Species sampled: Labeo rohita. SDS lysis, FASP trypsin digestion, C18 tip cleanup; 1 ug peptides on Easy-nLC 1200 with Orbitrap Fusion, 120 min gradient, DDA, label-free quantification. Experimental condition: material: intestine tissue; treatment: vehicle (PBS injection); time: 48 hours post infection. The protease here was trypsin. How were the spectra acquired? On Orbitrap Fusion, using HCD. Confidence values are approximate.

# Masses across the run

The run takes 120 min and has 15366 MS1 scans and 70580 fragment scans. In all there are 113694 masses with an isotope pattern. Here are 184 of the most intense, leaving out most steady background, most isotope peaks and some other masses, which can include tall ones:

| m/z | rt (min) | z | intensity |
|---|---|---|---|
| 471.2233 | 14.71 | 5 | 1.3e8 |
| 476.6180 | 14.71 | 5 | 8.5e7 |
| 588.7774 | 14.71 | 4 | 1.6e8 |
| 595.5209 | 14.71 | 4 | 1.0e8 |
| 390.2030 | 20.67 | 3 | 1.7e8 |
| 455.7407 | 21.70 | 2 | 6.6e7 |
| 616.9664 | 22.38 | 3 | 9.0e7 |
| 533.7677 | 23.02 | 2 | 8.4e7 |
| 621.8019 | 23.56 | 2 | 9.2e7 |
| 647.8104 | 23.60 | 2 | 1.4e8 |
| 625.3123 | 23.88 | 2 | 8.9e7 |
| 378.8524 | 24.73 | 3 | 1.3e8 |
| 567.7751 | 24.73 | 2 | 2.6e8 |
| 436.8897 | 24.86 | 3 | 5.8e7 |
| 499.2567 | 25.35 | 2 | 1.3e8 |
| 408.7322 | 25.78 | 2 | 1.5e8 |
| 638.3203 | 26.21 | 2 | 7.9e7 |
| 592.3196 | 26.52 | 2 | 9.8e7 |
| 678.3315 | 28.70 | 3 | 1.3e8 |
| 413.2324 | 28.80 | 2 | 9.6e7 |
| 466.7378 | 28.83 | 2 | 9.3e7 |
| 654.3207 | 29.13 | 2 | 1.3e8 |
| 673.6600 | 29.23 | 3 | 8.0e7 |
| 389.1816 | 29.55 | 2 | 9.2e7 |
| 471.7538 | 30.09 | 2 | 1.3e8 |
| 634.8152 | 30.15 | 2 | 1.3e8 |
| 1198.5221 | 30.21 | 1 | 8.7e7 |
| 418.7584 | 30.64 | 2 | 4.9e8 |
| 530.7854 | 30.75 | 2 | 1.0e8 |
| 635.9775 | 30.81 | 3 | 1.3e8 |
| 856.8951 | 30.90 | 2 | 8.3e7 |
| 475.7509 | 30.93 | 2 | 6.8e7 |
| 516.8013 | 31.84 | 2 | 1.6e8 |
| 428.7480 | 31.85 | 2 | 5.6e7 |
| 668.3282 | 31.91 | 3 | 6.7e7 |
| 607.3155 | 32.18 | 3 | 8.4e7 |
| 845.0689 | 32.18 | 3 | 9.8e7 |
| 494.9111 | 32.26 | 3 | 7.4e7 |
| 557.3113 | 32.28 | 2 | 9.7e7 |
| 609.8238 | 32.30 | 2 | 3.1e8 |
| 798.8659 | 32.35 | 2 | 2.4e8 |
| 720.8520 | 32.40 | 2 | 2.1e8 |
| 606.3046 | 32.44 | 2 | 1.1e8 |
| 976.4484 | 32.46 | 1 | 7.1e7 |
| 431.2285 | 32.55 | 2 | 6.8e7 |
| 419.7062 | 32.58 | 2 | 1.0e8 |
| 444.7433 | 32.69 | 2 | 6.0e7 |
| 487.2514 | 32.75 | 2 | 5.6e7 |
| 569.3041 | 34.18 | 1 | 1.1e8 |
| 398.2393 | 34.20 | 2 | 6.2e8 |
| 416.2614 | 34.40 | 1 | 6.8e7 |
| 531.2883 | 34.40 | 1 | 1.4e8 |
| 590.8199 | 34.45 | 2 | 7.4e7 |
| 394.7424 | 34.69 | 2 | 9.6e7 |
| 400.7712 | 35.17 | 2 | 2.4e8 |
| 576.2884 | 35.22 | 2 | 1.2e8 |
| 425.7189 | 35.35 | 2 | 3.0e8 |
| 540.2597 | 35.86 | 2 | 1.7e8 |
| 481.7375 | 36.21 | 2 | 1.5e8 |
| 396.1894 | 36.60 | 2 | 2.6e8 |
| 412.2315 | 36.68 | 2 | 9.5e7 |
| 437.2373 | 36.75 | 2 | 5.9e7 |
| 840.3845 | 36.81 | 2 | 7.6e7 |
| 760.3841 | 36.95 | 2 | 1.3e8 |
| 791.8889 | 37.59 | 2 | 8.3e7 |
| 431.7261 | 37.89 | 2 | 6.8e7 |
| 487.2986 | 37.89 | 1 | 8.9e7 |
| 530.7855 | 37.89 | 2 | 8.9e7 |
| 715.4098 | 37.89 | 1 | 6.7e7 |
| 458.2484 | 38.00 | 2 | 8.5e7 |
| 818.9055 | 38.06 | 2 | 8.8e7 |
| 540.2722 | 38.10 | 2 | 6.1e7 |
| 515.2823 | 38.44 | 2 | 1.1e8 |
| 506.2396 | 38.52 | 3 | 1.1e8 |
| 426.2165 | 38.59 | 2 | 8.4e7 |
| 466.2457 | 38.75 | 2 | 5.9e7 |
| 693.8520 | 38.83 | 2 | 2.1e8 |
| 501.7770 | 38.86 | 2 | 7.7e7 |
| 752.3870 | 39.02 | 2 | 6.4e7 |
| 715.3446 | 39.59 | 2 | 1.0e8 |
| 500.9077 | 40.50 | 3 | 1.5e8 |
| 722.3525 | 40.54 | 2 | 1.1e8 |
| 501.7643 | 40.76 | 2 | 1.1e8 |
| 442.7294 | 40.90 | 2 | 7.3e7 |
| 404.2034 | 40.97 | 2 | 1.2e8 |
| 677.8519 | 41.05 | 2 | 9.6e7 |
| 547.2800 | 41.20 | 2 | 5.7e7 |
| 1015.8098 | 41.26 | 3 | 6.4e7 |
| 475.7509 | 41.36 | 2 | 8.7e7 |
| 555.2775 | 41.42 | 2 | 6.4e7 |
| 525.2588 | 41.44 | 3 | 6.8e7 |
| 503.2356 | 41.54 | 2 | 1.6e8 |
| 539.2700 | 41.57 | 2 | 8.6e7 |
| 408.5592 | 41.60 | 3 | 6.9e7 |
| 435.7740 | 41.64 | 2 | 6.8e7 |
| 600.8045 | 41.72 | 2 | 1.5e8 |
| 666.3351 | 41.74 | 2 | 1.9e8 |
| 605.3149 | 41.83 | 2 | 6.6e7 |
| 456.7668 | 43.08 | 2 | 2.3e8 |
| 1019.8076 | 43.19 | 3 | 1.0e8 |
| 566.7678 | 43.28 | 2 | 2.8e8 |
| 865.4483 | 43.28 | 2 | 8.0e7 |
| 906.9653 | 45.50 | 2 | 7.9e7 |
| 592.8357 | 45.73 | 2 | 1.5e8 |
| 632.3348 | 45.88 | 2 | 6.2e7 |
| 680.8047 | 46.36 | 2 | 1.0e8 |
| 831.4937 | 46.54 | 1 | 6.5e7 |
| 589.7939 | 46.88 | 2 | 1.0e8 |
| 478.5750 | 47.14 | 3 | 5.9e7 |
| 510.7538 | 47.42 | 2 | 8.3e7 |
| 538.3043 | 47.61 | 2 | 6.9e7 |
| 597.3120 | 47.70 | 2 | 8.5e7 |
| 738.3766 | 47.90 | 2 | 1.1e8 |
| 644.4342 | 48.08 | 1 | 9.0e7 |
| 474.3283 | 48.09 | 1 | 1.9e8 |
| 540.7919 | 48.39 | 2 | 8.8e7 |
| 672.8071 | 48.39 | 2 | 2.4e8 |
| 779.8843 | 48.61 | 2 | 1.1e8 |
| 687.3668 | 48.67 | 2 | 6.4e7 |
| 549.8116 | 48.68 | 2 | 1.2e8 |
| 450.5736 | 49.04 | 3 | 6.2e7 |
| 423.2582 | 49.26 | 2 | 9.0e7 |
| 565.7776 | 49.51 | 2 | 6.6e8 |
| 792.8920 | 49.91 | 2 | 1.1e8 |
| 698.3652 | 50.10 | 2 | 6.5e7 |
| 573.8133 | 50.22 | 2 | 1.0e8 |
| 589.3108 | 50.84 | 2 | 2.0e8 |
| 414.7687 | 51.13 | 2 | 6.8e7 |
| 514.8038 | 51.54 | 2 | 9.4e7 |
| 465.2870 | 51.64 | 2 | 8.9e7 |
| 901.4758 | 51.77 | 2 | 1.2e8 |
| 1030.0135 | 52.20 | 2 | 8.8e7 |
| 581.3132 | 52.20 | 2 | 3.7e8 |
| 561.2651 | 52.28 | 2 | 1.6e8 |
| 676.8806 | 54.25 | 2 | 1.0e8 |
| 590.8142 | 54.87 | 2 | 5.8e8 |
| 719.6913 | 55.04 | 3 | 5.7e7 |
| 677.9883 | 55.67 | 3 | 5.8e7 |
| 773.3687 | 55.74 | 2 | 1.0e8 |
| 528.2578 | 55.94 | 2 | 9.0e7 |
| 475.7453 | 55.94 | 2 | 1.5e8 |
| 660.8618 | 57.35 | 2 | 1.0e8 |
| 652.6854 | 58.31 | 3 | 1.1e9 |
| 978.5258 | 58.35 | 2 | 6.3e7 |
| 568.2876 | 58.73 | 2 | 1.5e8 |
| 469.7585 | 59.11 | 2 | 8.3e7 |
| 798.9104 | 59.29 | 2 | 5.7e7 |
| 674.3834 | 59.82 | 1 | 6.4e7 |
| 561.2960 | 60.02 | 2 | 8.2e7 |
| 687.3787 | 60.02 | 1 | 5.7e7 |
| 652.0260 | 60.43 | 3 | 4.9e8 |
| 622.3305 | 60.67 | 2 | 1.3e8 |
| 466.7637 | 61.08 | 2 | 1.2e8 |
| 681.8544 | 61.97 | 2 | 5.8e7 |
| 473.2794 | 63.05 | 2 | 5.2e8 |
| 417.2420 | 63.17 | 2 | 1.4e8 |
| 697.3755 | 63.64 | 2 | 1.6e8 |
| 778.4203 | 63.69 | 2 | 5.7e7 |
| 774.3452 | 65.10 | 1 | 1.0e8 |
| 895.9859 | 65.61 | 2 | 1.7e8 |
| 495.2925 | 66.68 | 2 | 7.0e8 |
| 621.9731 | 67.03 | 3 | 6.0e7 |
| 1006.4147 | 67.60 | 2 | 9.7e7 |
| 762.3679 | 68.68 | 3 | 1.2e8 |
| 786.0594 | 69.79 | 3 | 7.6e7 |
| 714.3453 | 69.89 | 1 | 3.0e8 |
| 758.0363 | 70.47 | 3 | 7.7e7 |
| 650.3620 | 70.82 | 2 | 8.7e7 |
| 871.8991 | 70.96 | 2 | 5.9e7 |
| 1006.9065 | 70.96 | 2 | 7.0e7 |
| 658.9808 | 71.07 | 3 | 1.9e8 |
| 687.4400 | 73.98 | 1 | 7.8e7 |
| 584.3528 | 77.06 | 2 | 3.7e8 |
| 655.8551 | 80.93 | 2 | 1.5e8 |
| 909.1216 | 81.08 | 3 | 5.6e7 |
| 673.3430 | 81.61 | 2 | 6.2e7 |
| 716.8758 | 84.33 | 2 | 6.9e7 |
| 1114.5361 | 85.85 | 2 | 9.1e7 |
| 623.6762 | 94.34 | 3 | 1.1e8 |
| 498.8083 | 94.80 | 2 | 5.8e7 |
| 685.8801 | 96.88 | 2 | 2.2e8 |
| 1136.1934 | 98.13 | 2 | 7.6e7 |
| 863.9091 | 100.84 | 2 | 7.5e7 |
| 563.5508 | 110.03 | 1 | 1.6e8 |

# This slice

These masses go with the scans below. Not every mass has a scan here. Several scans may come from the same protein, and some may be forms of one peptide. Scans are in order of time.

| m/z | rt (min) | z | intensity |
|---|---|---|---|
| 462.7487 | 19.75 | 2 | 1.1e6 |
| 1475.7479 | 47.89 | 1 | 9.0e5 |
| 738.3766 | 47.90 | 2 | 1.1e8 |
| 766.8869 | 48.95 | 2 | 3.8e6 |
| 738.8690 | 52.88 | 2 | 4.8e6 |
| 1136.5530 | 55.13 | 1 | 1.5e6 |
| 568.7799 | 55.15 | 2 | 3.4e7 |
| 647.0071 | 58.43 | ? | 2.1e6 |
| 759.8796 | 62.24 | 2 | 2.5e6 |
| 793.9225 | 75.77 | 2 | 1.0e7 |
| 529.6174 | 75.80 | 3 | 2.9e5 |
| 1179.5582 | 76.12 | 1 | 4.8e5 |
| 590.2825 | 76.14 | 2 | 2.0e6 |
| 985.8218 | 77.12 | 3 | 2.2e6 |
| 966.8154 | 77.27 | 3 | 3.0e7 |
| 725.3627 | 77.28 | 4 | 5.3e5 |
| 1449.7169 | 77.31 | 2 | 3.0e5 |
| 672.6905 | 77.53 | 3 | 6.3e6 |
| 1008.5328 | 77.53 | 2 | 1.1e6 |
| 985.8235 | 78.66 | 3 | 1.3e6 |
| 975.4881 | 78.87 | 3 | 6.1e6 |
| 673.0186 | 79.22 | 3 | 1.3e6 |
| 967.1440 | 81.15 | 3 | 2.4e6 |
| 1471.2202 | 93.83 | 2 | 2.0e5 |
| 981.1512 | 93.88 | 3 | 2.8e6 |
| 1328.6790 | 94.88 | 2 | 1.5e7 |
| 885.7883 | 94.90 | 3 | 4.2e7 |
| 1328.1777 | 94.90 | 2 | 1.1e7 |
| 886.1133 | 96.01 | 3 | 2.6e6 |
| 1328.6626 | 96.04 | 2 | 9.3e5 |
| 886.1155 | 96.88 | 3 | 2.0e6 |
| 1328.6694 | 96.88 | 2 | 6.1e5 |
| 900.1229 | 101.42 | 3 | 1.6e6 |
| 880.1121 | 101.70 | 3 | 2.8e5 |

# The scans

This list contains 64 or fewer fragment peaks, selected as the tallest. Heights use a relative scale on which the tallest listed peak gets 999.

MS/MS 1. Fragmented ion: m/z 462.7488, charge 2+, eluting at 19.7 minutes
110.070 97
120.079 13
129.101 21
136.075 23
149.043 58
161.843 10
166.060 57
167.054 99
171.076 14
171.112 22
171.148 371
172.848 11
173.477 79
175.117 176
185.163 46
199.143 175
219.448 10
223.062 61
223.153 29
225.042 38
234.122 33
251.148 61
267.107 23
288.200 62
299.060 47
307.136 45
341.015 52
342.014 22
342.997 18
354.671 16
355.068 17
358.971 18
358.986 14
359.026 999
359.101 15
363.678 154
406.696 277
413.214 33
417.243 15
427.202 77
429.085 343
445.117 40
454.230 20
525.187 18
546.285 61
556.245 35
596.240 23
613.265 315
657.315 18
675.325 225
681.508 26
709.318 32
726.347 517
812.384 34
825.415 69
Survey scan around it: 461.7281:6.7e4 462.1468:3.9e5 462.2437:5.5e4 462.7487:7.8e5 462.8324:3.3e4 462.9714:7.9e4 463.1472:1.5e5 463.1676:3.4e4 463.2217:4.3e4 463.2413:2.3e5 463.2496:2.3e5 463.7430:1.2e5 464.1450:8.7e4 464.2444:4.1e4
Fragment matches:
726.347,y6
171.148,a2
613.265,y5
175.117,y1
199.143,b2
363.678,y6²⁺
110.070,imm(H)
427.202,y3
825.415,y7
307.136,y5²⁺
556.245,y4
413.214,y7²⁺
709.318,y6-NH3
596.240,y5-NH3
267.107,int EH
171.112,int LG
454.230,precursor-NH3²⁺
354.671,y6-H2O²⁺
Interpretation: VVLGEHDR
Certainty: 99%
Could also be: n/a
Likely interfering peptide: IHEEEIR (2+, m/z 463.24): b2 251.148, y2 288.200, y3 417.243, y4 546.285, y5 675.325, y6 812.384

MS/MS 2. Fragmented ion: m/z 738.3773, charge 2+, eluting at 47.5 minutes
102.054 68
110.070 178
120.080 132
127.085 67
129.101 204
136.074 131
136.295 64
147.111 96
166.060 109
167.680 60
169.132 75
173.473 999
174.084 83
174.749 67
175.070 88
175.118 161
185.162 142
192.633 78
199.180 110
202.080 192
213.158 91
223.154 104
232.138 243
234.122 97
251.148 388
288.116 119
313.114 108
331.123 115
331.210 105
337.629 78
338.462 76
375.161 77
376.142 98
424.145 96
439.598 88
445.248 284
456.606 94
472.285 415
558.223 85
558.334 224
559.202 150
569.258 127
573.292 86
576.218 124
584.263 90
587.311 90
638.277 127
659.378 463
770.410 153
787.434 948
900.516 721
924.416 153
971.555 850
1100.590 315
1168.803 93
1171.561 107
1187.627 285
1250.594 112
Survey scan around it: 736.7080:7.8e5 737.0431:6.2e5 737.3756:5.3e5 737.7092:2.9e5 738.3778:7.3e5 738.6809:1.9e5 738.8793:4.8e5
Fragment matches:
787.434,y7
971.555,y9
900.516,y8
659.378,y6
1100.590,y10
1187.627,y11
445.248,y4
232.138,y2
558.334,y5
202.080,int SN
175.118,y1
770.410,y7-NH3
576.218,b6
288.116,int SEA
331.123,int NSE
313.114,int NSE-H2O
331.210,y3
376.142,b4
175.070,b2
174.084,int SN-CO
102.054,imm(E)
Interpretation: SSNSEAIQTINVGR
Certainty: 99%
Could also be: n/a

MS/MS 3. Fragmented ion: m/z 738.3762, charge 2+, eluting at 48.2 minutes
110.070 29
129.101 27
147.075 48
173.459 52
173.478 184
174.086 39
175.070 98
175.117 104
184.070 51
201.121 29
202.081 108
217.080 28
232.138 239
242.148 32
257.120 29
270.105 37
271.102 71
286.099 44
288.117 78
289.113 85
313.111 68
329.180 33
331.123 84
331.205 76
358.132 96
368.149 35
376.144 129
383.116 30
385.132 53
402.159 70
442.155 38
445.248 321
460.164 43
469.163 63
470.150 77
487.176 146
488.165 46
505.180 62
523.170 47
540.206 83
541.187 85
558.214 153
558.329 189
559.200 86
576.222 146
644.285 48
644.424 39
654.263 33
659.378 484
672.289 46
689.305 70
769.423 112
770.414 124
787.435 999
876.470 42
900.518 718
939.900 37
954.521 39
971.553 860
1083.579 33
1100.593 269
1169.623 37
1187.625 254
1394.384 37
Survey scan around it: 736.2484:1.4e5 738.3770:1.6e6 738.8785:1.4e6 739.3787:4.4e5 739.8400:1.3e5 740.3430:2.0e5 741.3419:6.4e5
The same precursor as scan 2. The peaks in common include scan 2's y4, y5, y6, y7, y8, y9, y10 and y11.
Fragment matches:
787.435,y7
971.553,y9
900.518,y8
659.378,y6
445.248,y4
1100.593,y10
1187.625,y11
232.138,y2
558.329,y5
558.214,b6-H2O
576.222,b6
487.176,b5-H2O
376.144,b4
770.414,y7-NH3
769.423,y7-H2O
202.081,int SN
175.117,y1
175.070,b2
358.132,b4-H2O
559.200,b6-NH3
289.113,b3
331.123,int NSE
288.117,int SEA
331.205,y3
271.102,b3-H2O
689.305,b7
402.159,int NSEA
313.111,int NSE-H2O
505.180,b5
184.070,int SN-H2O
147.075,a2
174.086,int SN-CO
954.521,y9-NH3
270.105,int SEA-H2O
1169.623,y11-H2O
329.180,int TIN
1083.579,y10-NH3
242.148,int IQ
217.080,int SE
Interpretation: SSNSEAIQTINVGR
Certainty: 99%
Could also be: n/a

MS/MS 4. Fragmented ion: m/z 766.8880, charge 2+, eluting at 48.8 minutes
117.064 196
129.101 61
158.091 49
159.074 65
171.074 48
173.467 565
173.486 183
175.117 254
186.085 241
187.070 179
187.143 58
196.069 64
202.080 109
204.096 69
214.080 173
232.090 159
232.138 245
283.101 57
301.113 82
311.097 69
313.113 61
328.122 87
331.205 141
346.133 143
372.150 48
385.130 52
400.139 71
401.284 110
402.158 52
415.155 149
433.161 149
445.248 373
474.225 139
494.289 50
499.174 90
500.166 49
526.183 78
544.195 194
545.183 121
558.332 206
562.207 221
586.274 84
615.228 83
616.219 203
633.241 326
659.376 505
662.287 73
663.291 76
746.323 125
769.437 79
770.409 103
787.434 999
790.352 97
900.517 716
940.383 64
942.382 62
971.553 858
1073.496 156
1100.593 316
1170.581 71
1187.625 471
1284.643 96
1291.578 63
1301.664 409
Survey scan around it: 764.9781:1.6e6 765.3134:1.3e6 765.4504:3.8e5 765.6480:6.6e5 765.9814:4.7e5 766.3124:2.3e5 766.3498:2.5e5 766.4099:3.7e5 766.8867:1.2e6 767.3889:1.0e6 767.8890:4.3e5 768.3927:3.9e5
Compared with scan 2, the neutral mass is about 57.02 Da heavier. The peaks in common include that scan's y4, y5, y6, y7, y8, y9, y10 and y11. Shifted by that mass: that scan's b2 to 232.090, b4 to 433.161, b6 to 633.241.
Fragment matches:
787.434,y7
971.553,y9
900.517,y8
659.376,y6
1187.625,y11
1301.664,y12
445.248,y4
633.241,b6
1100.593,y10
175.117,y1
232.138,y2
562.207,b5
558.332,y5
616.219,b6-NH3
117.064,a1
544.195,b5-H2O
214.080,b2-H2O
232.090,b2
433.161,b4
415.155,b4-H2O
346.133,b3
331.205,y3
746.323,b7
545.183,b5-NH3
202.080,int SN
770.409,y7-NH3
1284.643,y12-NH3
328.122,b3-H2O
615.228,b6-H2O
204.096,a2
402.158,int NSEA
158.091,y1-NH3
Interpretation: [Carbamidomethyl]-SSNSEAIQTINVGR
Certainty: 65%
Could also be: something unlisted (35%)

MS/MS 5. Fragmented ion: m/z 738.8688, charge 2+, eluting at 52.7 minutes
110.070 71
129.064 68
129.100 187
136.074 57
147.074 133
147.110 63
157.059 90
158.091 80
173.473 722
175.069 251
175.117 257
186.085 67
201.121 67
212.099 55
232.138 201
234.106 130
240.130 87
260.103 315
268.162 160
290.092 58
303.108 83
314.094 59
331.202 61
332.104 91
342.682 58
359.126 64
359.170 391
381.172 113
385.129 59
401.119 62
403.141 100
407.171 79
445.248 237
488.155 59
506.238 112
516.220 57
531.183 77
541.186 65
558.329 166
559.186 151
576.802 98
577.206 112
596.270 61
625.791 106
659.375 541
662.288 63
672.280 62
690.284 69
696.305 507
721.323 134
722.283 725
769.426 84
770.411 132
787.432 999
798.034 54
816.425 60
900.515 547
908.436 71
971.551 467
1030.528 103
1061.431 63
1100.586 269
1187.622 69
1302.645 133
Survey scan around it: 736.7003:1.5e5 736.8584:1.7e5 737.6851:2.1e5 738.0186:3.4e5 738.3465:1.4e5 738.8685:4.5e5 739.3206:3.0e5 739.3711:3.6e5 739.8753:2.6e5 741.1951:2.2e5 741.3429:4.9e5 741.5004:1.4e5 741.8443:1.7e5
Relative to scan 2, the neutral mass is about 0.98 Da heavier. Recurring here: scan 2's y4, y5, y6, y7, y8, y9, y10 and y11. Shifted by that mass: scan 2's b6 to 577.206.
Fragment matches:
787.432,y7
900.515,y8
659.375,y6
971.551,y9
1100.586,y10
175.117,y1
175.069,b2
445.248,y4
232.138,y2
558.329,y5
559.186,b6-H2O
1302.645,y12
147.074,a2
770.411,y7-NH3
577.206,b6
403.141,int N[Deamidated]SEA
332.104,int N[Deamidated]SE
157.059,b2-H2O
769.426,y7-H2O
158.091,y1-NH3
1187.622,y11
690.284,b7
662.288,a7
672.280,b7-H2O
331.202,y3
314.094,int N[Deamidated]SE-H2O
488.155,b5-H2O
290.092,b3
Interpretation: SSN[Deamidated]SEAIQTINVGR
Certainty: 99%
Could also be: n/a

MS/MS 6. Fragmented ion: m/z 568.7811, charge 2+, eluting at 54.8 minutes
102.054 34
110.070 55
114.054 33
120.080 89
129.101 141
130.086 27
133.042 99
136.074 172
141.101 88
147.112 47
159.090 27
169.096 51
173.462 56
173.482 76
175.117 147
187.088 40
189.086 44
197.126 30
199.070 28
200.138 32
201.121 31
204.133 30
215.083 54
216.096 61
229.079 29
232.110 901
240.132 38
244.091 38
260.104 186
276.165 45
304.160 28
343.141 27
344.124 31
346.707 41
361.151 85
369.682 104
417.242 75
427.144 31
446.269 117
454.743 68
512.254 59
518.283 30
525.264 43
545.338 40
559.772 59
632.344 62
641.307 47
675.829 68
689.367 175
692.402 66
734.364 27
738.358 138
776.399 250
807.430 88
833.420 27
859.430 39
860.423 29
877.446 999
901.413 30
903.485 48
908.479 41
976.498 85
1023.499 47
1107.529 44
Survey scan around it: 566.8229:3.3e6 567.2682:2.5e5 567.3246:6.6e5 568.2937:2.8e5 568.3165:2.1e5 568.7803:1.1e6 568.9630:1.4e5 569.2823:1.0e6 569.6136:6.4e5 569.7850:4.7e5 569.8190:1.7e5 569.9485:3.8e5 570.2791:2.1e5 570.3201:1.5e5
Fragment matches:
877.446,y8
232.110,a2
776.399,y7
260.104,b2
689.367,y6
175.117,y1
446.269,y4
133.042,a1
361.151,b3
632.344,y5
559.772,precursor-H2O²⁺
276.165,y2
189.086,int TS
859.430,y8-H2O
201.121,int VT
860.423,y8-NH3
343.141,b3-H2O
159.090,imm(W)
Interpretation: C[Carbamidomethyl]VTSGWGLTR
Certainty: 99%
Could also be: n/a

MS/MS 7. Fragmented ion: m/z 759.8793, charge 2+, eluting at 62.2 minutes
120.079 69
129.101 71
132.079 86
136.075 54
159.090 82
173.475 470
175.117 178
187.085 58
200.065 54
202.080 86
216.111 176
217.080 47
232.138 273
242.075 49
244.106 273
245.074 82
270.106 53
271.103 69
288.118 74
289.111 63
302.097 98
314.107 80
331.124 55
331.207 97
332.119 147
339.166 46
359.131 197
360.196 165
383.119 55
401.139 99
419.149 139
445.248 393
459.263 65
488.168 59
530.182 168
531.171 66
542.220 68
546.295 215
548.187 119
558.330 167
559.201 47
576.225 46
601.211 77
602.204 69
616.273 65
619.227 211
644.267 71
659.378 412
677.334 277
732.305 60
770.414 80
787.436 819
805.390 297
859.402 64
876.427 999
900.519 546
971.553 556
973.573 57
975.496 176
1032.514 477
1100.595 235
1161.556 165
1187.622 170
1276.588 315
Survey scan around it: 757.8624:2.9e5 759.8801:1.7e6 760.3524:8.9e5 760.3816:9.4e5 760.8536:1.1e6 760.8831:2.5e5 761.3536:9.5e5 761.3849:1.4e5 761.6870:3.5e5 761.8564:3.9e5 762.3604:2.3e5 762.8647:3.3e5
Compared with scan 2, this peptide measures about 43.00 Da heavier. The peaks in common include that scan's y4, y5, y6, y7, y8, y9, y10 and y11. Moved by the same mass: that scan's b4 to 419.149, b6 to 619.227.
Fragment matches:
787.436,y7
971.553,y9
900.519,y8
659.378,y6
445.248,y4
232.138,y2
1100.595,y10
619.227,b6
175.117,y1
1187.622,y11
530.182,b5-H2O
558.330,y5
332.119,b3
419.149,b4
548.187,b5
401.139,b4-H2O
331.207,y3
202.080,int SN
770.414,y7-NH3
314.107,b3-H2O
601.211,b6-H2O
288.118,int SEA
271.103,int SNS-H2O
602.204,b6-NH3
289.111,int SNS
732.305,b7
331.124,int NSE
200.065,b2-H2O
270.106,int SEA-H2O
217.080,int SE
Interpretation: [Carbamyl]-SSNSEAIQTINVGR
Certainty: 85%
Could also be: something unlisted (15%)

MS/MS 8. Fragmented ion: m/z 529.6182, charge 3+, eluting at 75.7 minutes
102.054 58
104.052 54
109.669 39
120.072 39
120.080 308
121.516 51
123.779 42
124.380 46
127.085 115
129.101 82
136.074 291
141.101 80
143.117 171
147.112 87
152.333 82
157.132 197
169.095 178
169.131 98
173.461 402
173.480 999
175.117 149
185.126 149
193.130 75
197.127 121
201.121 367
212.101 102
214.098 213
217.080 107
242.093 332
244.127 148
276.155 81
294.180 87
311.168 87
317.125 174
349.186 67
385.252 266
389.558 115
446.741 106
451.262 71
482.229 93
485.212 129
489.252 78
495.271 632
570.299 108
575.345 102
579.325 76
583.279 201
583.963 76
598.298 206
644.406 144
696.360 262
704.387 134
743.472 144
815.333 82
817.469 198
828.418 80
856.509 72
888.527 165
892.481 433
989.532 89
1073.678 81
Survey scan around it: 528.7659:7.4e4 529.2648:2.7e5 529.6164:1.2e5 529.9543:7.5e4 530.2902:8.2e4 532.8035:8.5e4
Fragment matches:
495.271,y9²⁺
892.481,y8
136.074,imm(Y)
696.360,y6
598.298,b6
583.279,y5
317.125,b3
175.117,y1
485.212,b5
570.299,a6
446.741,y8²⁺
482.229,y4
989.532,y9
294.180,int PPV
Interpretation: C[Carbamidomethyl]GVPAIPPVITGYSR
Certainty: 99%
Could also be: n/a

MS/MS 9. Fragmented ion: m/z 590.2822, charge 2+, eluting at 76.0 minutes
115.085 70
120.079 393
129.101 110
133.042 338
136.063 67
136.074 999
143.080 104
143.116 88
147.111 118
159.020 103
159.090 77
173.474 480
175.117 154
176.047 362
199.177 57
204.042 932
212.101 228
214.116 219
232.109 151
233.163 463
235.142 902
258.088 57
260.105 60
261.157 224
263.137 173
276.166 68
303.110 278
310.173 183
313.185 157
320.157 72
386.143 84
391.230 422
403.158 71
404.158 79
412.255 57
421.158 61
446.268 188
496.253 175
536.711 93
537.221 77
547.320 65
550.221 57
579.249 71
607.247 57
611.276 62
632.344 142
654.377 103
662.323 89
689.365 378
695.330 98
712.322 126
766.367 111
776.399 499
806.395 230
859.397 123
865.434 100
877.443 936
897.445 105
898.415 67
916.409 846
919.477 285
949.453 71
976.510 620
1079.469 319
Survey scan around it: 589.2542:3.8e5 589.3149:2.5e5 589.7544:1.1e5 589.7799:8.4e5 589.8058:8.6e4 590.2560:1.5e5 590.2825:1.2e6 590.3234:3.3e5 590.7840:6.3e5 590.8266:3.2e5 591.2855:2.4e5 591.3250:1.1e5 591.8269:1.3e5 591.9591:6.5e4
Compared with scan 6, this peptide measures about 43.00 Da heavier. The peaks in common include that scan's y1, y2, y4, y5, y6, y7 and y8. Shifted by that mass: scan 6's b2 to 303.110, b3 to 404.158.
Fragment matches:
877.443,y8
204.042,b1
976.510,y9
776.399,y7
689.365,y6
176.047,a1
133.042,imm(C(cam))
303.110,b2
446.268,y4
175.117,y1
632.344,y5
386.143,b3-H2O
404.158,b3
159.090,imm(W)
276.166,y2
Interpretation: [Carbamyl]-C[Carbamidomethyl]VTSGWGLTR
Certainty: 90%
Could also be: n/a

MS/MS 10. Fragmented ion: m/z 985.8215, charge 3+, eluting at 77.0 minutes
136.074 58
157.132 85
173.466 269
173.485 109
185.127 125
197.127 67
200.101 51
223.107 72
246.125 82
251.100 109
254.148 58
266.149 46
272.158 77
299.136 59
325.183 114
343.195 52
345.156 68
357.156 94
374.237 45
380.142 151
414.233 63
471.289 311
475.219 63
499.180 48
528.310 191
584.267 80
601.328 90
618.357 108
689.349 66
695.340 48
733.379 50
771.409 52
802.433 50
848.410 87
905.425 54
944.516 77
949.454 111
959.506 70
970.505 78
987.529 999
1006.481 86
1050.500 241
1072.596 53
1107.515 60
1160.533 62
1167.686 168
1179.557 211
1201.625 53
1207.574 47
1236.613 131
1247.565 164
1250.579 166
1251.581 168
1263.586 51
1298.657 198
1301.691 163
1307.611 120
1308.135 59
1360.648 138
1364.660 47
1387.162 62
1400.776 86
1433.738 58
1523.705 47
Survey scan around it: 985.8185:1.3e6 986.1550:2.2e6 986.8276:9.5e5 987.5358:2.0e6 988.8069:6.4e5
Fragment matches:
471.289,y5
1050.500,y10
1179.557,y11
1251.581,y12+i
1250.579,y12
1236.613,b12
185.127,b2
325.183,b4-H2O
949.454,y9
618.357,y6
357.156,int PVC[Carbamidomethyl]
601.328,y6-NH3
848.410,y8
157.132,a2
272.158,b3
345.156,int C[Carbamidomethyl]LA
414.233,b5
1160.533,b22-H2O²⁺
254.148,b3-H2O
343.195,b4
733.379,y7
1523.705,y14
1207.574,y22²⁺
374.237,y4
Interpretation: LASAAQLNSH[Carbamidomethyl]VSPVC[Carbamidomethyl]LAETTDDFPGGLK
Certainty: 65%
Could also be: something unlisted (35%)

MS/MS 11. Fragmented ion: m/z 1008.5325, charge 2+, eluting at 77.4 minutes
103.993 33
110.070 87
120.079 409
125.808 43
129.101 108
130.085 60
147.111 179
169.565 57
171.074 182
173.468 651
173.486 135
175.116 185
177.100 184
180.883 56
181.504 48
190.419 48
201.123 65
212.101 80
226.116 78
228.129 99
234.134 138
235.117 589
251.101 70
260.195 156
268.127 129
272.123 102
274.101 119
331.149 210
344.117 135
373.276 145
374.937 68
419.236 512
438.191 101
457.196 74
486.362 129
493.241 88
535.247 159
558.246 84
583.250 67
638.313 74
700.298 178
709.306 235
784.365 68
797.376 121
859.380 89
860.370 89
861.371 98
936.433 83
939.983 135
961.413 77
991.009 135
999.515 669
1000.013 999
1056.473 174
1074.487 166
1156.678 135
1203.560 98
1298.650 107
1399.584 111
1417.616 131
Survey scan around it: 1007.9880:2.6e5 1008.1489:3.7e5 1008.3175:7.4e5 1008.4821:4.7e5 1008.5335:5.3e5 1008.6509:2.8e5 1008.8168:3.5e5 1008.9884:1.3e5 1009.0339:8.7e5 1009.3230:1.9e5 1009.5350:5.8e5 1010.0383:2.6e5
Fragment matches:
1000.013,precursor-NH3²⁺
999.515,precursor-H2O²⁺
235.117,b2
120.079,imm(F)
709.306,b12²⁺
331.149,b3-H2O
147.111,y1
700.298,b12-H2O²⁺
1056.473,b9-H2O
1074.487,b9
260.195,y2
373.276,y3
1156.678,y10
344.117,int NND
939.983,y16²⁺
1417.616,b12
486.362,y4
1399.584,b12-H2O
129.101,y1-H2O
861.371,b7+i
860.370,b7
110.070,imm(H)
212.101,int PN
961.413,b8
457.196,int INND
130.085,y1-NH3
Interpretation: HPNYNSFTINNDILLIK
Certainty: 99%
Could also be: n/a

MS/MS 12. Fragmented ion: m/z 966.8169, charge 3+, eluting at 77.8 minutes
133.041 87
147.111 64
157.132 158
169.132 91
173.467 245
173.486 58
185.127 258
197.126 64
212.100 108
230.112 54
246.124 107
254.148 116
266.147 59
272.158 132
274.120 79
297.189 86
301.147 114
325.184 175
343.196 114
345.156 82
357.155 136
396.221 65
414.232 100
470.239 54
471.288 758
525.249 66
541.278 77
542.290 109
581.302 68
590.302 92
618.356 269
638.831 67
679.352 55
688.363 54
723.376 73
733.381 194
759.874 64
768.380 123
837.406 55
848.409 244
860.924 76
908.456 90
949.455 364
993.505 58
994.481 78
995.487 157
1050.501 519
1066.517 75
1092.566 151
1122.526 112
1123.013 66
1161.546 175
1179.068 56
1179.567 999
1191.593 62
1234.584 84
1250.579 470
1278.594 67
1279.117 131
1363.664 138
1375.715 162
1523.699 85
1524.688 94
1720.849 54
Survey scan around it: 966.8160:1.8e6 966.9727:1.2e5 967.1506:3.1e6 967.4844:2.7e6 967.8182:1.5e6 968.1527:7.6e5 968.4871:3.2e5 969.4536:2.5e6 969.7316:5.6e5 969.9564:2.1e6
Fragment matches:
471.288,y5
1050.501,y10
1250.579,y12
949.455,y9
618.356,y6
185.127,b2
848.409,y8
733.381,y7
325.184,b4-H2O
1375.715,b14
157.132,a2
1092.566,b11
1363.664,y13
357.155,int PVC[Carbamidomethyl]
272.158,b3
768.380,b15²⁺
254.148,b3-H2O
301.147,int ASAA
343.196,b4
1122.526,y21²⁺
542.290,b6
212.100,int PGG
246.124,int C[Carbamidomethyl]L-CO
414.232,b5
590.302,b12²⁺
169.132,int PV-CO
133.041,imm(C(cam))
1523.699,y14
1234.584,y23-NH3²⁺
345.156,int C[Carbamidomethyl]LA
274.120,int C[Carbamidomethyl]L
541.278,int PVC[Carbamidomethyl]LA
581.302,b12-H2O²⁺
638.831,b13²⁺
396.221,b5-H2O
759.874,b15-NH3²⁺
147.111,y1
197.126,int PV
993.505,b10
1179.068,y22²⁺
679.352,b14-H2O²⁺
230.112,int ASA
470.239,int PVC[Carbamidomethyl]L
688.363,b14²⁺
Interpretation: LASAAQLNSHVSPVC[Carbamidomethyl]LAETTDDFPGGLK
Certainty: 99%
Could also be: n/a

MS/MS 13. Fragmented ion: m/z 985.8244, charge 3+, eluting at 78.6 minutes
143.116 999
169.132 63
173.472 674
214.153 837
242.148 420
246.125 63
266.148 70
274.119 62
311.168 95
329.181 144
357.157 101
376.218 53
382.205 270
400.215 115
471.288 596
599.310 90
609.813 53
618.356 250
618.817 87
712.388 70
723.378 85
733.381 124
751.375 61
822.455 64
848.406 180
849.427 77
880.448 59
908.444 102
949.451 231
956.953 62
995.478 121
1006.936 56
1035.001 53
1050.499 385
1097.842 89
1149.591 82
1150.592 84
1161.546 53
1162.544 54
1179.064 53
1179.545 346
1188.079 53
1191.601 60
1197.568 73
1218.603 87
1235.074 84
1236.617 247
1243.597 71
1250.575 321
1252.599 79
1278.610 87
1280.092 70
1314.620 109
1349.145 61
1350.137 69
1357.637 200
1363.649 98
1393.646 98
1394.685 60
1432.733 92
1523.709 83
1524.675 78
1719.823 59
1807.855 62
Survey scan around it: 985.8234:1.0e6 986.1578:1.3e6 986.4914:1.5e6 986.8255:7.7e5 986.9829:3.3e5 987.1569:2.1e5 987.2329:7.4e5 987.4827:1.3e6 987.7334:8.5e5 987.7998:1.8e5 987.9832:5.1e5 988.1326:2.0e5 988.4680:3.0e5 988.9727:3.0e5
Against scan 12, this peptide measures about 57.02 Da heavier. Shared peaks include scan 12's y7, y8, y9, y10, y12, y13, y14 and y22²⁺. Shifted by that mass: that scan's b2 to 242.148, b3 to 329.181, b4 to 400.215, b6 to 599.310, b11 to 1149.591.
Fragment matches:
143.116,a1
214.153,a2
471.288,y5
242.148,b2
1050.499,y10
1179.545,y11
1250.575,y12
382.205,b4-H2O
618.356,y6
1236.617,b12
949.451,y9
1357.637,y26²⁺
848.406,y8
329.181,b3
733.381,y7
995.478,b19-NH3²⁺
400.215,b4
357.157,int PVC[Carbamidomethyl]
1363.649,y13
311.168,b3-H2O
1432.733,b14
599.310,b6
618.817,b12²⁺
1278.610,y24²⁺
1218.603,b12-H2O
1150.592,b11+i
1523.709,y14
1149.591,b11
712.388,b7
246.125,int C[Carbamidomethyl]L-CO
274.119,int C[Carbamidomethyl]L
1349.145,y26-NH3²⁺
880.448,b17-NH3²⁺
1719.823,y16
1162.544,y11-H2O+i
1179.064,y22²⁺
609.813,b12-H2O²⁺
1161.546,y11-H2O
Interpretation: [Carbamidomethyl]-LASAAQLNSHVSPVC[Carbamidomethyl]LAETTDDFPGGLK
Certainty: 65%
Could also be: something unlisted (35%)

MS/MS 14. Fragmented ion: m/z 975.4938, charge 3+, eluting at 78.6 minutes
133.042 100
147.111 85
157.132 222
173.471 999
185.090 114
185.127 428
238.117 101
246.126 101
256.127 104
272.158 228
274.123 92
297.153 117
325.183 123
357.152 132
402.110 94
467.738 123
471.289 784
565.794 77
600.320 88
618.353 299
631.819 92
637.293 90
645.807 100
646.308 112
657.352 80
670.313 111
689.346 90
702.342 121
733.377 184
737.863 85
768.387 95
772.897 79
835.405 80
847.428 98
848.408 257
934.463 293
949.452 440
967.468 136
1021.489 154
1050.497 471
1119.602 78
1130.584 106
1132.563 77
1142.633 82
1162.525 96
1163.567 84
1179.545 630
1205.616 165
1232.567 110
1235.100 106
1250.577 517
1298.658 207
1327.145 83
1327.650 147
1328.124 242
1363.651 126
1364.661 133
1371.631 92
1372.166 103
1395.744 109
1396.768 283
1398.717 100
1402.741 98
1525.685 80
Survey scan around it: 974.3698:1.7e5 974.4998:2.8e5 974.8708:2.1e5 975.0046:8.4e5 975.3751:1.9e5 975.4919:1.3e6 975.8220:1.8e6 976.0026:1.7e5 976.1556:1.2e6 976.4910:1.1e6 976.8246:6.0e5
Fragment matches:
471.289,y5
1179.545,y11
1250.577,y12
1050.497,y10
949.452,y9
185.127,b2
618.353,y6
848.408,y8
272.158,b3
157.132,a2
733.377,y7
1205.616,b12
1327.650,y25²⁺+i
1364.661,y13+i
1363.651,y13
325.183,int PGGL
297.153,int PAQ
185.090,int SP
670.313,int PVC[Carbamidomethyl]LAE
1232.567,y12-H2O
256.127,int ASP
238.117,int ASP-H2O
133.042,imm(C(cam))
1162.525,y11-NH3
147.111,y1
1327.145,y25²⁺
Interpretation: LASPAQLNSHVSPVC[Carbamidomethyl]LAETTDDFPGGLK
Certainty: 90%
Could also be: n/a

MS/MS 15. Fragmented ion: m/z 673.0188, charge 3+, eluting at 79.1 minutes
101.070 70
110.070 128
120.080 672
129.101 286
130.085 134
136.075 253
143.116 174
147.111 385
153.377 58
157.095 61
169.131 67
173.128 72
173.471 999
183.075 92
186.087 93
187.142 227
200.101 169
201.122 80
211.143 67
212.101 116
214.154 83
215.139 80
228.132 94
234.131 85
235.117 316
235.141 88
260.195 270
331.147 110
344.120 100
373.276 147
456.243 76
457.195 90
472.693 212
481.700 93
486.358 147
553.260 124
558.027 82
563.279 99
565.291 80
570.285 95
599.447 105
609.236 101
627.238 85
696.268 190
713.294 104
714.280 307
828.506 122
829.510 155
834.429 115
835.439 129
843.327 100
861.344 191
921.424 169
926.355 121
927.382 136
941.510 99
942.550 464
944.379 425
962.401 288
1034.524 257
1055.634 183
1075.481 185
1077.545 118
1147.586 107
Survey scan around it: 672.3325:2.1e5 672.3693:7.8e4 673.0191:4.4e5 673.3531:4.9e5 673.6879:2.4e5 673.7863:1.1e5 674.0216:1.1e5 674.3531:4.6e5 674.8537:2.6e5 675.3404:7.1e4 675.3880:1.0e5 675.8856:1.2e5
Compared with scan 11, this peptide measures about 0.98 Da heavier. Shared peaks include scan 11's b2, y1, y2, y3 and y4. Moved by the same mass: scan 11's b7 to 861.344, b8 to 962.401, b9 to 1075.481.
Fragment matches:
120.080,imm(F)
942.550,y8
944.379,b8-H2O
147.111,y1
235.117,b2
714.280,b6
962.401,b8
129.101,y1-H2O
260.195,y2
136.075,imm(Y)
187.142,y3²⁺
472.693,b8-H2O²⁺
861.344,b7
696.268,b6-H2O
1075.481,b9
1055.634,y9
486.358,y4
373.276,y3
130.085,y1-NH3
110.070,imm(H)
828.506,y7
212.101,int PN
331.147,b3-H2O
599.447,y5
609.236,b5-H2O
843.327,b7-H2O
228.132,int IN
481.700,b8²⁺
627.238,b5
215.139,int TI
456.243,int NDIL
Interpretation: HPNYN[Deamidated]SFTINNDILLIK
Certainty: 80%
Could also be: HPN[Deamidated]YNSFTINNDILLIK (15%)
These differ only in where the modification sits.

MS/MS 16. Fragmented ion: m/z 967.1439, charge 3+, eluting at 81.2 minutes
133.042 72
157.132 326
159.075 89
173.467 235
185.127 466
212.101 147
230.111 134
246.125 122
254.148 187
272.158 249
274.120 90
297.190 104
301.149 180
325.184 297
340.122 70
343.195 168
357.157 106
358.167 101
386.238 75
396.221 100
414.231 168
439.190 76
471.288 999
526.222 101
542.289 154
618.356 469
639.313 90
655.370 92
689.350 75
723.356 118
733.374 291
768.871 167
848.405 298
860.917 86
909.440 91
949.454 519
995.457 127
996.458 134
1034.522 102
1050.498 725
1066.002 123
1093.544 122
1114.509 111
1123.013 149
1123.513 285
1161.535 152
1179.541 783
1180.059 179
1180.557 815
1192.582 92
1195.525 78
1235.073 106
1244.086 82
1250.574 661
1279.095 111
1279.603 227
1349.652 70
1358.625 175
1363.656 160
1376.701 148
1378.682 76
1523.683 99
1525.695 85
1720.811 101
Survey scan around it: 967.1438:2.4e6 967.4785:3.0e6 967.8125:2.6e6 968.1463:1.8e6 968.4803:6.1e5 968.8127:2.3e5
Compared with scan 12, this peptide measures about 0.98 Da heavier. The peaks in common include scan 12's y6, y7, y8, y9, y10, y12, y13 and y14. Shifted by that mass, divided by the ion's charge: scan 12's b11 to 1093.544, b13²⁺ to 639.313, b14 to 1376.701, b15²⁺ to 768.871, y21²⁺ to 1123.013.
Fragment matches:
471.288,y5
1179.541,y11
1050.498,y10
1250.574,y12
949.454,y9
618.356,y6
185.127,b2
157.132,a2
848.405,y8
325.184,b4-H2O
733.374,y7
1123.513,y21²⁺+i
272.158,b3
1279.603,y24²⁺+i
254.148,b3-H2O
301.149,int ASAA
414.231,b5
343.195,b4
768.871,b15²⁺
1363.656,y13
542.289,b6
1161.535,y11-H2O
1123.013,y21²⁺
1376.701,b14
212.101,int PGG
230.111,int ASA
246.125,int C[Carbamidomethyl]L-CO
1093.544,b11
1114.509,y21-NH3²⁺
1279.095,y24²⁺
1235.073,y23-NH3²⁺
357.157,int PVC[Carbamidomethyl]
358.167,int SAAQ
396.221,b5-H2O
1523.683,y14
655.370,b7
639.313,b13²⁺
274.120,int C[Carbamidomethyl]L
159.075,int AS
439.190,int N[Deamidated]SHV
386.238,a5
133.042,imm(C(cam))
340.122,int N[Deamidated]SH
Interpretation: LASAAQLN[Deamidated]SHVSPVC[Carbamidomethyl]LAETTDDFPGGLK
Certainty: 75%
Could also be: something unlisted (25%)

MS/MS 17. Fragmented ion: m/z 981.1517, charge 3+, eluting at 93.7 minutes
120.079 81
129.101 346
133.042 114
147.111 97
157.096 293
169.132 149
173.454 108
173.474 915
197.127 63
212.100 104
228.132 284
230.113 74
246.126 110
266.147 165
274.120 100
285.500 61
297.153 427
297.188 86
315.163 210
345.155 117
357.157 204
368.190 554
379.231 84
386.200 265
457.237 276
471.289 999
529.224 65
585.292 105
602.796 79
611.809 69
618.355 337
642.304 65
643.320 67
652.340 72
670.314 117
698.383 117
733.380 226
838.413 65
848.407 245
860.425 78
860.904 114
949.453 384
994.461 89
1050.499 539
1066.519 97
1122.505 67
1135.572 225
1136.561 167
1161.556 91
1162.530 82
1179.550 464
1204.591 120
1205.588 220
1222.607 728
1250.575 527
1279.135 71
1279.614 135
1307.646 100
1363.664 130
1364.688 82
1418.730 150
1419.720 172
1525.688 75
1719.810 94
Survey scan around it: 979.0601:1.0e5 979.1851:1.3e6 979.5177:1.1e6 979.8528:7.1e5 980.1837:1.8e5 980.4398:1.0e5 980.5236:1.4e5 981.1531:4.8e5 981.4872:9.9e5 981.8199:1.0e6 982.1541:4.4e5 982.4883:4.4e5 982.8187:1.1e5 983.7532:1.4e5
Relative to scan 12, the neutral mass is about 43.00 Da heavier. Recurring here: scan 12's y5, y6, y7, y8, y9, y10, y12 and y13. Shifted by that mass: scan 12's b2 to 228.132, b3 to 315.163, b4 to 386.200, b5 to 457.237, b6 to 585.292.
Fragment matches:
471.289,y5
1222.607,b12
368.190,b4-H2O
1050.499,y10
1250.575,y12
1179.550,y11
297.153,b3-H2O
949.453,y9
129.101,a1
618.355,y6
157.096,b1
228.132,b2
457.237,b5
386.200,b4
848.407,y8
733.380,y7
1135.572,b11
1205.588,b12-NH3
315.163,b3
357.157,int PVC[Carbamidomethyl]
1418.730,b14
169.132,int PV-CO
1363.664,y13
1204.591,b12-H2O
698.383,b7
345.155,int C[Carbamidomethyl]LA
670.314,int PVC[Carbamidomethyl]LAE
133.042,imm(C(cam))
246.126,int C[Carbamidomethyl]L-CO
585.292,b6
212.100,int PGG
274.120,int C[Carbamidomethyl]L
147.111,y1
1719.810,y16
1162.530,b22²⁺
120.079,imm(F)
602.796,b12-H2O²⁺
230.113,int ASA
611.809,b12²⁺
197.127,int PV
Interpretation: [Carbamyl]-LASAAQLNSHVSPVC[Carbamidomethyl]LAETTDDFPGGLK
Certainty: 90%
Could also be: n/a

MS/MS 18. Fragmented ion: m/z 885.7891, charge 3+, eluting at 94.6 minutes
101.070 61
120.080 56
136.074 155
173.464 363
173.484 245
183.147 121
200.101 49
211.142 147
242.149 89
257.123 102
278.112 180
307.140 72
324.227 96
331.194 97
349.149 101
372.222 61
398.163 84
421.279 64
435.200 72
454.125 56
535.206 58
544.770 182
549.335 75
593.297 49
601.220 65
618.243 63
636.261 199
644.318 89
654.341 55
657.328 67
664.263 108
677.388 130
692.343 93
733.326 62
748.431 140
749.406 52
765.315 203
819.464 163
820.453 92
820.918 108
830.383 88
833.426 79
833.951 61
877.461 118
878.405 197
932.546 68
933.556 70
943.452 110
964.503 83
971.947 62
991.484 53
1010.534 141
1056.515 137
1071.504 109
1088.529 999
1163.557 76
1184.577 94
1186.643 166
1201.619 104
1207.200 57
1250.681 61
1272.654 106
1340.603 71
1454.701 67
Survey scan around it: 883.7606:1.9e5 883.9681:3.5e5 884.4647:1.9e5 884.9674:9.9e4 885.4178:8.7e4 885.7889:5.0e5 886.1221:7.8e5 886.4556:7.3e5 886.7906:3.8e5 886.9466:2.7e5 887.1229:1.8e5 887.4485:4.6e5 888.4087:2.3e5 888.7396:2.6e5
Fragment matches:
1088.529,y9
765.315,y6
636.261,b6
878.405,y7
544.770,y9²⁺
278.112,b2
136.074,imm(Y)
211.142,int PL
1010.534,y18²⁺
1056.515,b10
183.147,int PL-CO
943.452,b9
1071.504,y9-NH3
664.263,y5
1272.654,y11
1201.619,y10
257.123,int QQ
349.149,b3
324.227,int PLL
1184.577,b11
242.149,int LQ
830.383,b8
549.335,int PPLLQ
435.200,y3
307.140,y2
1454.701,b14
421.279,int PPLL
618.243,b6-H2O
733.326,b7
101.070,imm(Q)
535.206,b5
654.341,int PLLTND
991.484,y8
200.101,int QA
Interpretation: YNAADTPPLLQQAALPLLTNDQC[Carbamidomethyl]K
Certainty: 99%
Could also be: n/a

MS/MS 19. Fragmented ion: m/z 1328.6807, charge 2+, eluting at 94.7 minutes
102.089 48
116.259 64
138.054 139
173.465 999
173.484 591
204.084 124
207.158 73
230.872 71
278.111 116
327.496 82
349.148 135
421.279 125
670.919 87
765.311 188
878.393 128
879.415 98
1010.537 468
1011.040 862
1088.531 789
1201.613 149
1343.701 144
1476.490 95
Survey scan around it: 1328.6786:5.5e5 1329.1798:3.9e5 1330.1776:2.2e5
Fragment matches:
1011.040,y18²⁺+i
1088.531,y9
1010.537,y18²⁺
765.311,y6
1201.613,y10
1343.701,y12
349.148,b3
878.393,y7
421.279,int PPLL
278.111,b2
Interpretation: YNAADTPPLLQQAALPLLTNDQC[Carbamidomethyl]K as its M+1 isotope
Certainty: 90%
Could also be: n/a

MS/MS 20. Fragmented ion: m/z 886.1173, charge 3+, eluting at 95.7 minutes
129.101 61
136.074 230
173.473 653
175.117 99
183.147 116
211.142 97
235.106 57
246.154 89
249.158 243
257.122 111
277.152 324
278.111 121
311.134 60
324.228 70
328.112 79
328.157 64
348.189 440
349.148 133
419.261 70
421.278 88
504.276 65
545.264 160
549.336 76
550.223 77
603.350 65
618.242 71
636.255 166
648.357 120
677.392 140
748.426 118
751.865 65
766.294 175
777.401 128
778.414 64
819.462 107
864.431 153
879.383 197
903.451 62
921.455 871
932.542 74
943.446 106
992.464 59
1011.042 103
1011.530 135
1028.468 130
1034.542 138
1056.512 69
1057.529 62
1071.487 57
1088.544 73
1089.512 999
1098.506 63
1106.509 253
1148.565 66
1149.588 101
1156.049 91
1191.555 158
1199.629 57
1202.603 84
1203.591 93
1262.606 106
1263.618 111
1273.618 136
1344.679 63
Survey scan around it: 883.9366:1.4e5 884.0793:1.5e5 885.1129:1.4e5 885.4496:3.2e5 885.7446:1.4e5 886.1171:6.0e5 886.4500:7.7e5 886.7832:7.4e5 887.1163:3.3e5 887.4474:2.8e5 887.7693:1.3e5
Fragment matches:
1089.512,y9
136.074,imm(Y)
879.383,y7
766.294,y6
636.255,b6
545.264,y9²⁺
677.392,int PPLLQQ
1273.618,y11
349.148,b3
278.111,b2
257.122,int NAA
943.446,b9
1011.042,y18²⁺
421.278,int PPLL
1202.603,y10
549.336,int PPLLQ
618.242,b6-H2O
324.228,int PLL
1056.512,b10
328.157,int QQA
1344.679,y12
129.101,y1-H2O
992.464,y8
Interpretation: YNAADTPPLLQQAALPLLTNDEC[Carbamidomethyl]K
Certainty: 90%
Could also be: n/a

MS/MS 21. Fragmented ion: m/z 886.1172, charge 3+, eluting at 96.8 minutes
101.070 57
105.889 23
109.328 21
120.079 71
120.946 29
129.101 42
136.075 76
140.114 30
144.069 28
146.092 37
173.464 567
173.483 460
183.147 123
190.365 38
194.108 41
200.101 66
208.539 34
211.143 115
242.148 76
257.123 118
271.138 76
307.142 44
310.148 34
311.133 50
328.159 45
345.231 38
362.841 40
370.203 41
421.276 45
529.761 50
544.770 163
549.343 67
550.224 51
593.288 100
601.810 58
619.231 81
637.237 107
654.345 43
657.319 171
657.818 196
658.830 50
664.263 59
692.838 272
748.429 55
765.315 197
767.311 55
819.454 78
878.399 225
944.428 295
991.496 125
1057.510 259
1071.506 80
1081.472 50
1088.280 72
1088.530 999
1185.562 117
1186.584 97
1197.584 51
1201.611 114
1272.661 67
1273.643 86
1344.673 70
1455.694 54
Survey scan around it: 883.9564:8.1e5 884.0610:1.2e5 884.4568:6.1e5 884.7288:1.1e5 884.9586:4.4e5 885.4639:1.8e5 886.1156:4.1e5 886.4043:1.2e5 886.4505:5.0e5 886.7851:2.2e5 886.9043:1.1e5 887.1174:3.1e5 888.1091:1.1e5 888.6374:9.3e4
Against scan 18, this peptide measures about 0.98 Da heavier. Recurring here: scan 18's y2, y5, y6, y7, y9, y9²⁺, y10 and y11. Shifted by that mass: scan 18's b6 to 637.237, b9 to 944.428, b10 to 1057.510, b11 to 1185.562, b14 to 1455.694.
Fragment matches:
1088.530,y9
944.428,b9
1057.510,b10
878.399,y7
765.315,y6
544.770,y9²⁺
183.147,int PL-CO
257.123,int QQ
1185.562,b11
211.143,int PL
1201.611,y10
637.237,b6
619.231,b6-H2O
1071.506,y9-NH3
271.138,int QAA
242.148,int LQ
136.075,imm(Y)
1272.661,y11
200.101,int QA
664.263,y5
101.070,imm(Q)
1455.694,b14
550.224,y4
328.159,int QQA
421.276,int PPLL
307.142,y2
129.101,y1-H2O
370.203,int LQQ
Interpretation: YN[Deamidated]AADTPPLLQQAALPLLTNDQC[Carbamidomethyl]K
Certainty: 95%
Could also be: n/a

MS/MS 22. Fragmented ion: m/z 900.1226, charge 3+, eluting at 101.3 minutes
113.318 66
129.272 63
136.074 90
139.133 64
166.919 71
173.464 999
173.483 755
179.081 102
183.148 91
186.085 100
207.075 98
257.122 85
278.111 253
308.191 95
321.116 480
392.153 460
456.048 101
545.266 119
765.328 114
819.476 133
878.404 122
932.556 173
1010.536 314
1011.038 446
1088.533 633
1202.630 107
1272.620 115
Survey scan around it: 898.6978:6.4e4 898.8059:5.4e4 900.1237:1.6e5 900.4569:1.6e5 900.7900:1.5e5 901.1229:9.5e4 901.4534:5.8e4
Fragment matches:
1088.533,y9
321.116,b2
392.153,b3
1011.038,y18²⁺+i
1010.536,y18²⁺
878.404,y7
765.328,y6
179.081,a1
207.075,b1
136.074,imm(Y)
257.122,int NAA
Interpretation: [Carbamyl]-YNAADTPPLLQQAALPLLTNDQC[Carbamidomethyl]K
Certainty: 40%
Could also be: something unlisted (60%)

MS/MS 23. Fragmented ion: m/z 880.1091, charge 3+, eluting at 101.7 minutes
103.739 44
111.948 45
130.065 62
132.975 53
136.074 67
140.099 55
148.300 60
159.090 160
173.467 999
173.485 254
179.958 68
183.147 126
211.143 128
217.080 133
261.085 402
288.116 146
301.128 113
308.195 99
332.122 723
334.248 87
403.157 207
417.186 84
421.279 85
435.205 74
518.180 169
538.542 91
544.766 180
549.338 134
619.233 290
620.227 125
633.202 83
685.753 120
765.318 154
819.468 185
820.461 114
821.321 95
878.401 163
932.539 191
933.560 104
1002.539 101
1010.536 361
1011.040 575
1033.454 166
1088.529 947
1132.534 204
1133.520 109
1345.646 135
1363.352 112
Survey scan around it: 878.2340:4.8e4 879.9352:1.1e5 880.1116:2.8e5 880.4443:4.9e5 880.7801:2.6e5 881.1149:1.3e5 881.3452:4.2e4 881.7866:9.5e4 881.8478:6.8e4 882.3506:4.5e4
Fragment matches:
1088.529,y9
332.122,b3
1011.040,y18²⁺+i
261.085,b2
1010.536,y18²⁺
619.233,b6
403.157,b4
544.766,y9²⁺
518.180,b5
878.401,y7
765.318,y6
288.116,int ADT
549.338,int PPLLQ
217.080,int DT
211.143,int PL
183.147,int PL-CO
308.195,int PPL
421.279,int PPLL
417.186,y3-H2O
435.205,y3
136.074,imm(Y)
Interpretation: YN[Ammonia-loss]AADTPPLLQQAALPLLTNDQC[Carbamidomethyl]K
Certainty: 40%
Could also be: something unlisted (60%)

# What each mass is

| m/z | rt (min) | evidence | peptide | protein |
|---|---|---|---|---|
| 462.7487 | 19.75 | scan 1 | VVLGEHDR | chymotrypsin (A0A498MID9) |
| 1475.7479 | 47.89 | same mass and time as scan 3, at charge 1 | SSNSEAIQTINVGR | chymotrypsin (A0A498MID9) |
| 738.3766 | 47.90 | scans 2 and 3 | SSNSEAIQTINVGR | chymotrypsin (A0A498MID9) |
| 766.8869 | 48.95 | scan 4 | [Carbamidomethyl]-SSNSEAIQTINVGR (uncertain) | chymotrypsin (A0A498MID9), if the peptide is right |
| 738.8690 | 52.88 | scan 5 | SSN[Deamidated]SEAIQTINVGR | chymotrypsin (A0A498MID9) |
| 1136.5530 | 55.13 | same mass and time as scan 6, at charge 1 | C[Carbamidomethyl]VTSGWGLTR | chymotrypsin (A0A498MID9) |
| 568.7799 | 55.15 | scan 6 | C[Carbamidomethyl]VTSGWGLTR | chymotrypsin (A0A498MID9) |
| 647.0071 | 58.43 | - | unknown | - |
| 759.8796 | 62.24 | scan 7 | [Carbamyl]-SSNSEAIQTINVGR | chymotrypsin (A0A498MID9) |
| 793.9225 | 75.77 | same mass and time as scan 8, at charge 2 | C[Carbamidomethyl]GVPAIPPVITGYSR | chymotrypsin (A0A498MID9) |
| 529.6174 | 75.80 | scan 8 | C[Carbamidomethyl]GVPAIPPVITGYSR | chymotrypsin (A0A498MID9) |
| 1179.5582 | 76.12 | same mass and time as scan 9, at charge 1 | [Carbamyl]-C[Carbamidomethyl]VTSGWGLTR | chymotrypsin (A0A498MID9) |
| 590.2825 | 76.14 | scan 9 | [Carbamyl]-C[Carbamidomethyl]VTSGWGLTR | chymotrypsin (A0A498MID9) |
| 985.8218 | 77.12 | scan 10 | LASAAQLNSH[Carbamidomethyl]VSPVC[Carbamidomethyl]LAETTDDFPGGLK (uncertain) | chymotrypsin (A0A498MID9), if the peptide is right |
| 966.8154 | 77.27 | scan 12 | LASAAQLNSHVSPVC[Carbamidomethyl]LAETTDDFPGGLK | chymotrypsin (A0A498MID9) |
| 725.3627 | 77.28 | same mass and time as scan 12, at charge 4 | LASAAQLNSHVSPVC[Carbamidomethyl]LAETTDDFPGGLK | chymotrypsin (A0A498MID9) |
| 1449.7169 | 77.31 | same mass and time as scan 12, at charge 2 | LASAAQLNSHVSPVC[Carbamidomethyl]LAETTDDFPGGLK | chymotrypsin (A0A498MID9) |
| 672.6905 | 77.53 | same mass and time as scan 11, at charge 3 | HPNYNSFTINNDILLIK | chymotrypsin (A0A498MID9) |
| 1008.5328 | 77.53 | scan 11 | HPNYNSFTINNDILLIK | chymotrypsin (A0A498MID9) |
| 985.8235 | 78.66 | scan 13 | [Carbamidomethyl]-LASAAQLNSHVSPVC[Carbamidomethyl]LAETTDDFPGGLK (uncertain) | chymotrypsin (A0A498MID9), if the peptide is right |
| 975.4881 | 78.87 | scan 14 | LASPAQLNSHVSPVC[Carbamidomethyl]LAETTDDFPGGLK | a variant or close relative of chymotrypsin (A0A498MID9) |
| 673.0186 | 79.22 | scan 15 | HPNYN[Deamidated]SFTINNDILLIK (site uncertain) | chymotrypsin (A0A498MID9) |
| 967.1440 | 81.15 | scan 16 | LASAAQLN[Deamidated]SHVSPVC[Carbamidomethyl]LAETTDDFPGGLK (uncertain) | chymotrypsin (A0A498MID9), if the peptide is right |
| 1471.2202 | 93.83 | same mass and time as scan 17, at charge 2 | [Carbamyl]-LASAAQLNSHVSPVC[Carbamidomethyl]LAETTDDFPGGLK | chymotrypsin (A0A498MID9) |
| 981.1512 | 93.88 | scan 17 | [Carbamyl]-LASAAQLNSHVSPVC[Carbamidomethyl]LAETTDDFPGGLK | chymotrypsin (A0A498MID9) |
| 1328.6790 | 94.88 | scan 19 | YNAADTPPLLQQAALPLLTNDQC[Carbamidomethyl]K as its M+1 isotope | chymotrypsin (A0A498MID9) |
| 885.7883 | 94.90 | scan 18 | YNAADTPPLLQQAALPLLTNDQC[Carbamidomethyl]K | chymotrypsin (A0A498MID9) |
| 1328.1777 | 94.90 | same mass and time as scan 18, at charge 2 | YNAADTPPLLQQAALPLLTNDQC[Carbamidomethyl]K | chymotrypsin (A0A498MID9) |
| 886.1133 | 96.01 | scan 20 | YNAADTPPLLQQAALPLLTNDEC[Carbamidomethyl]K | chymotrypsin (A0A498MID9) (or a close relative) |
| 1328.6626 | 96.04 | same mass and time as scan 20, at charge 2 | YNAADTPPLLQQAALPLLTNDEC[Carbamidomethyl]K | chymotrypsin (A0A498MID9) (or a close relative) |
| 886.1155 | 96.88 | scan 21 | YN[Deamidated]AADTPPLLQQAALPLLTNDQC[Carbamidomethyl]K | chymotrypsin (A0A498MID9) |
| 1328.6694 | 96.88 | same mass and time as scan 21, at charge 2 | YN[Deamidated]AADTPPLLQQAALPLLTNDQC[Carbamidomethyl]K | chymotrypsin (A0A498MID9) |
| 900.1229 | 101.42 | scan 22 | [Carbamyl]-YNAADTPPLLQQAALPLLTNDQC[Carbamidomethyl]K (only a guess) | chymotrypsin (A0A498MID9), if the peptide is right |
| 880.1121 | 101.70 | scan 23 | YN[Ammonia-loss]AADTPPLLQQAALPLLTNDQC[Carbamidomethyl]K (only a guess) | chymotrypsin (A0A498MID9), if the peptide is right |

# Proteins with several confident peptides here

- Scans 1, 2, 3, 5, 6, 7, 8, 9, 11, 12, 14, 15, 17, 18, 19, 20 and 21: 9 peptides of chymotrypsin (ROHU_024464, A0A498MID9) or of its close relatives. Scans 4, 10, 13, 16, 22 and 23 may belong here too.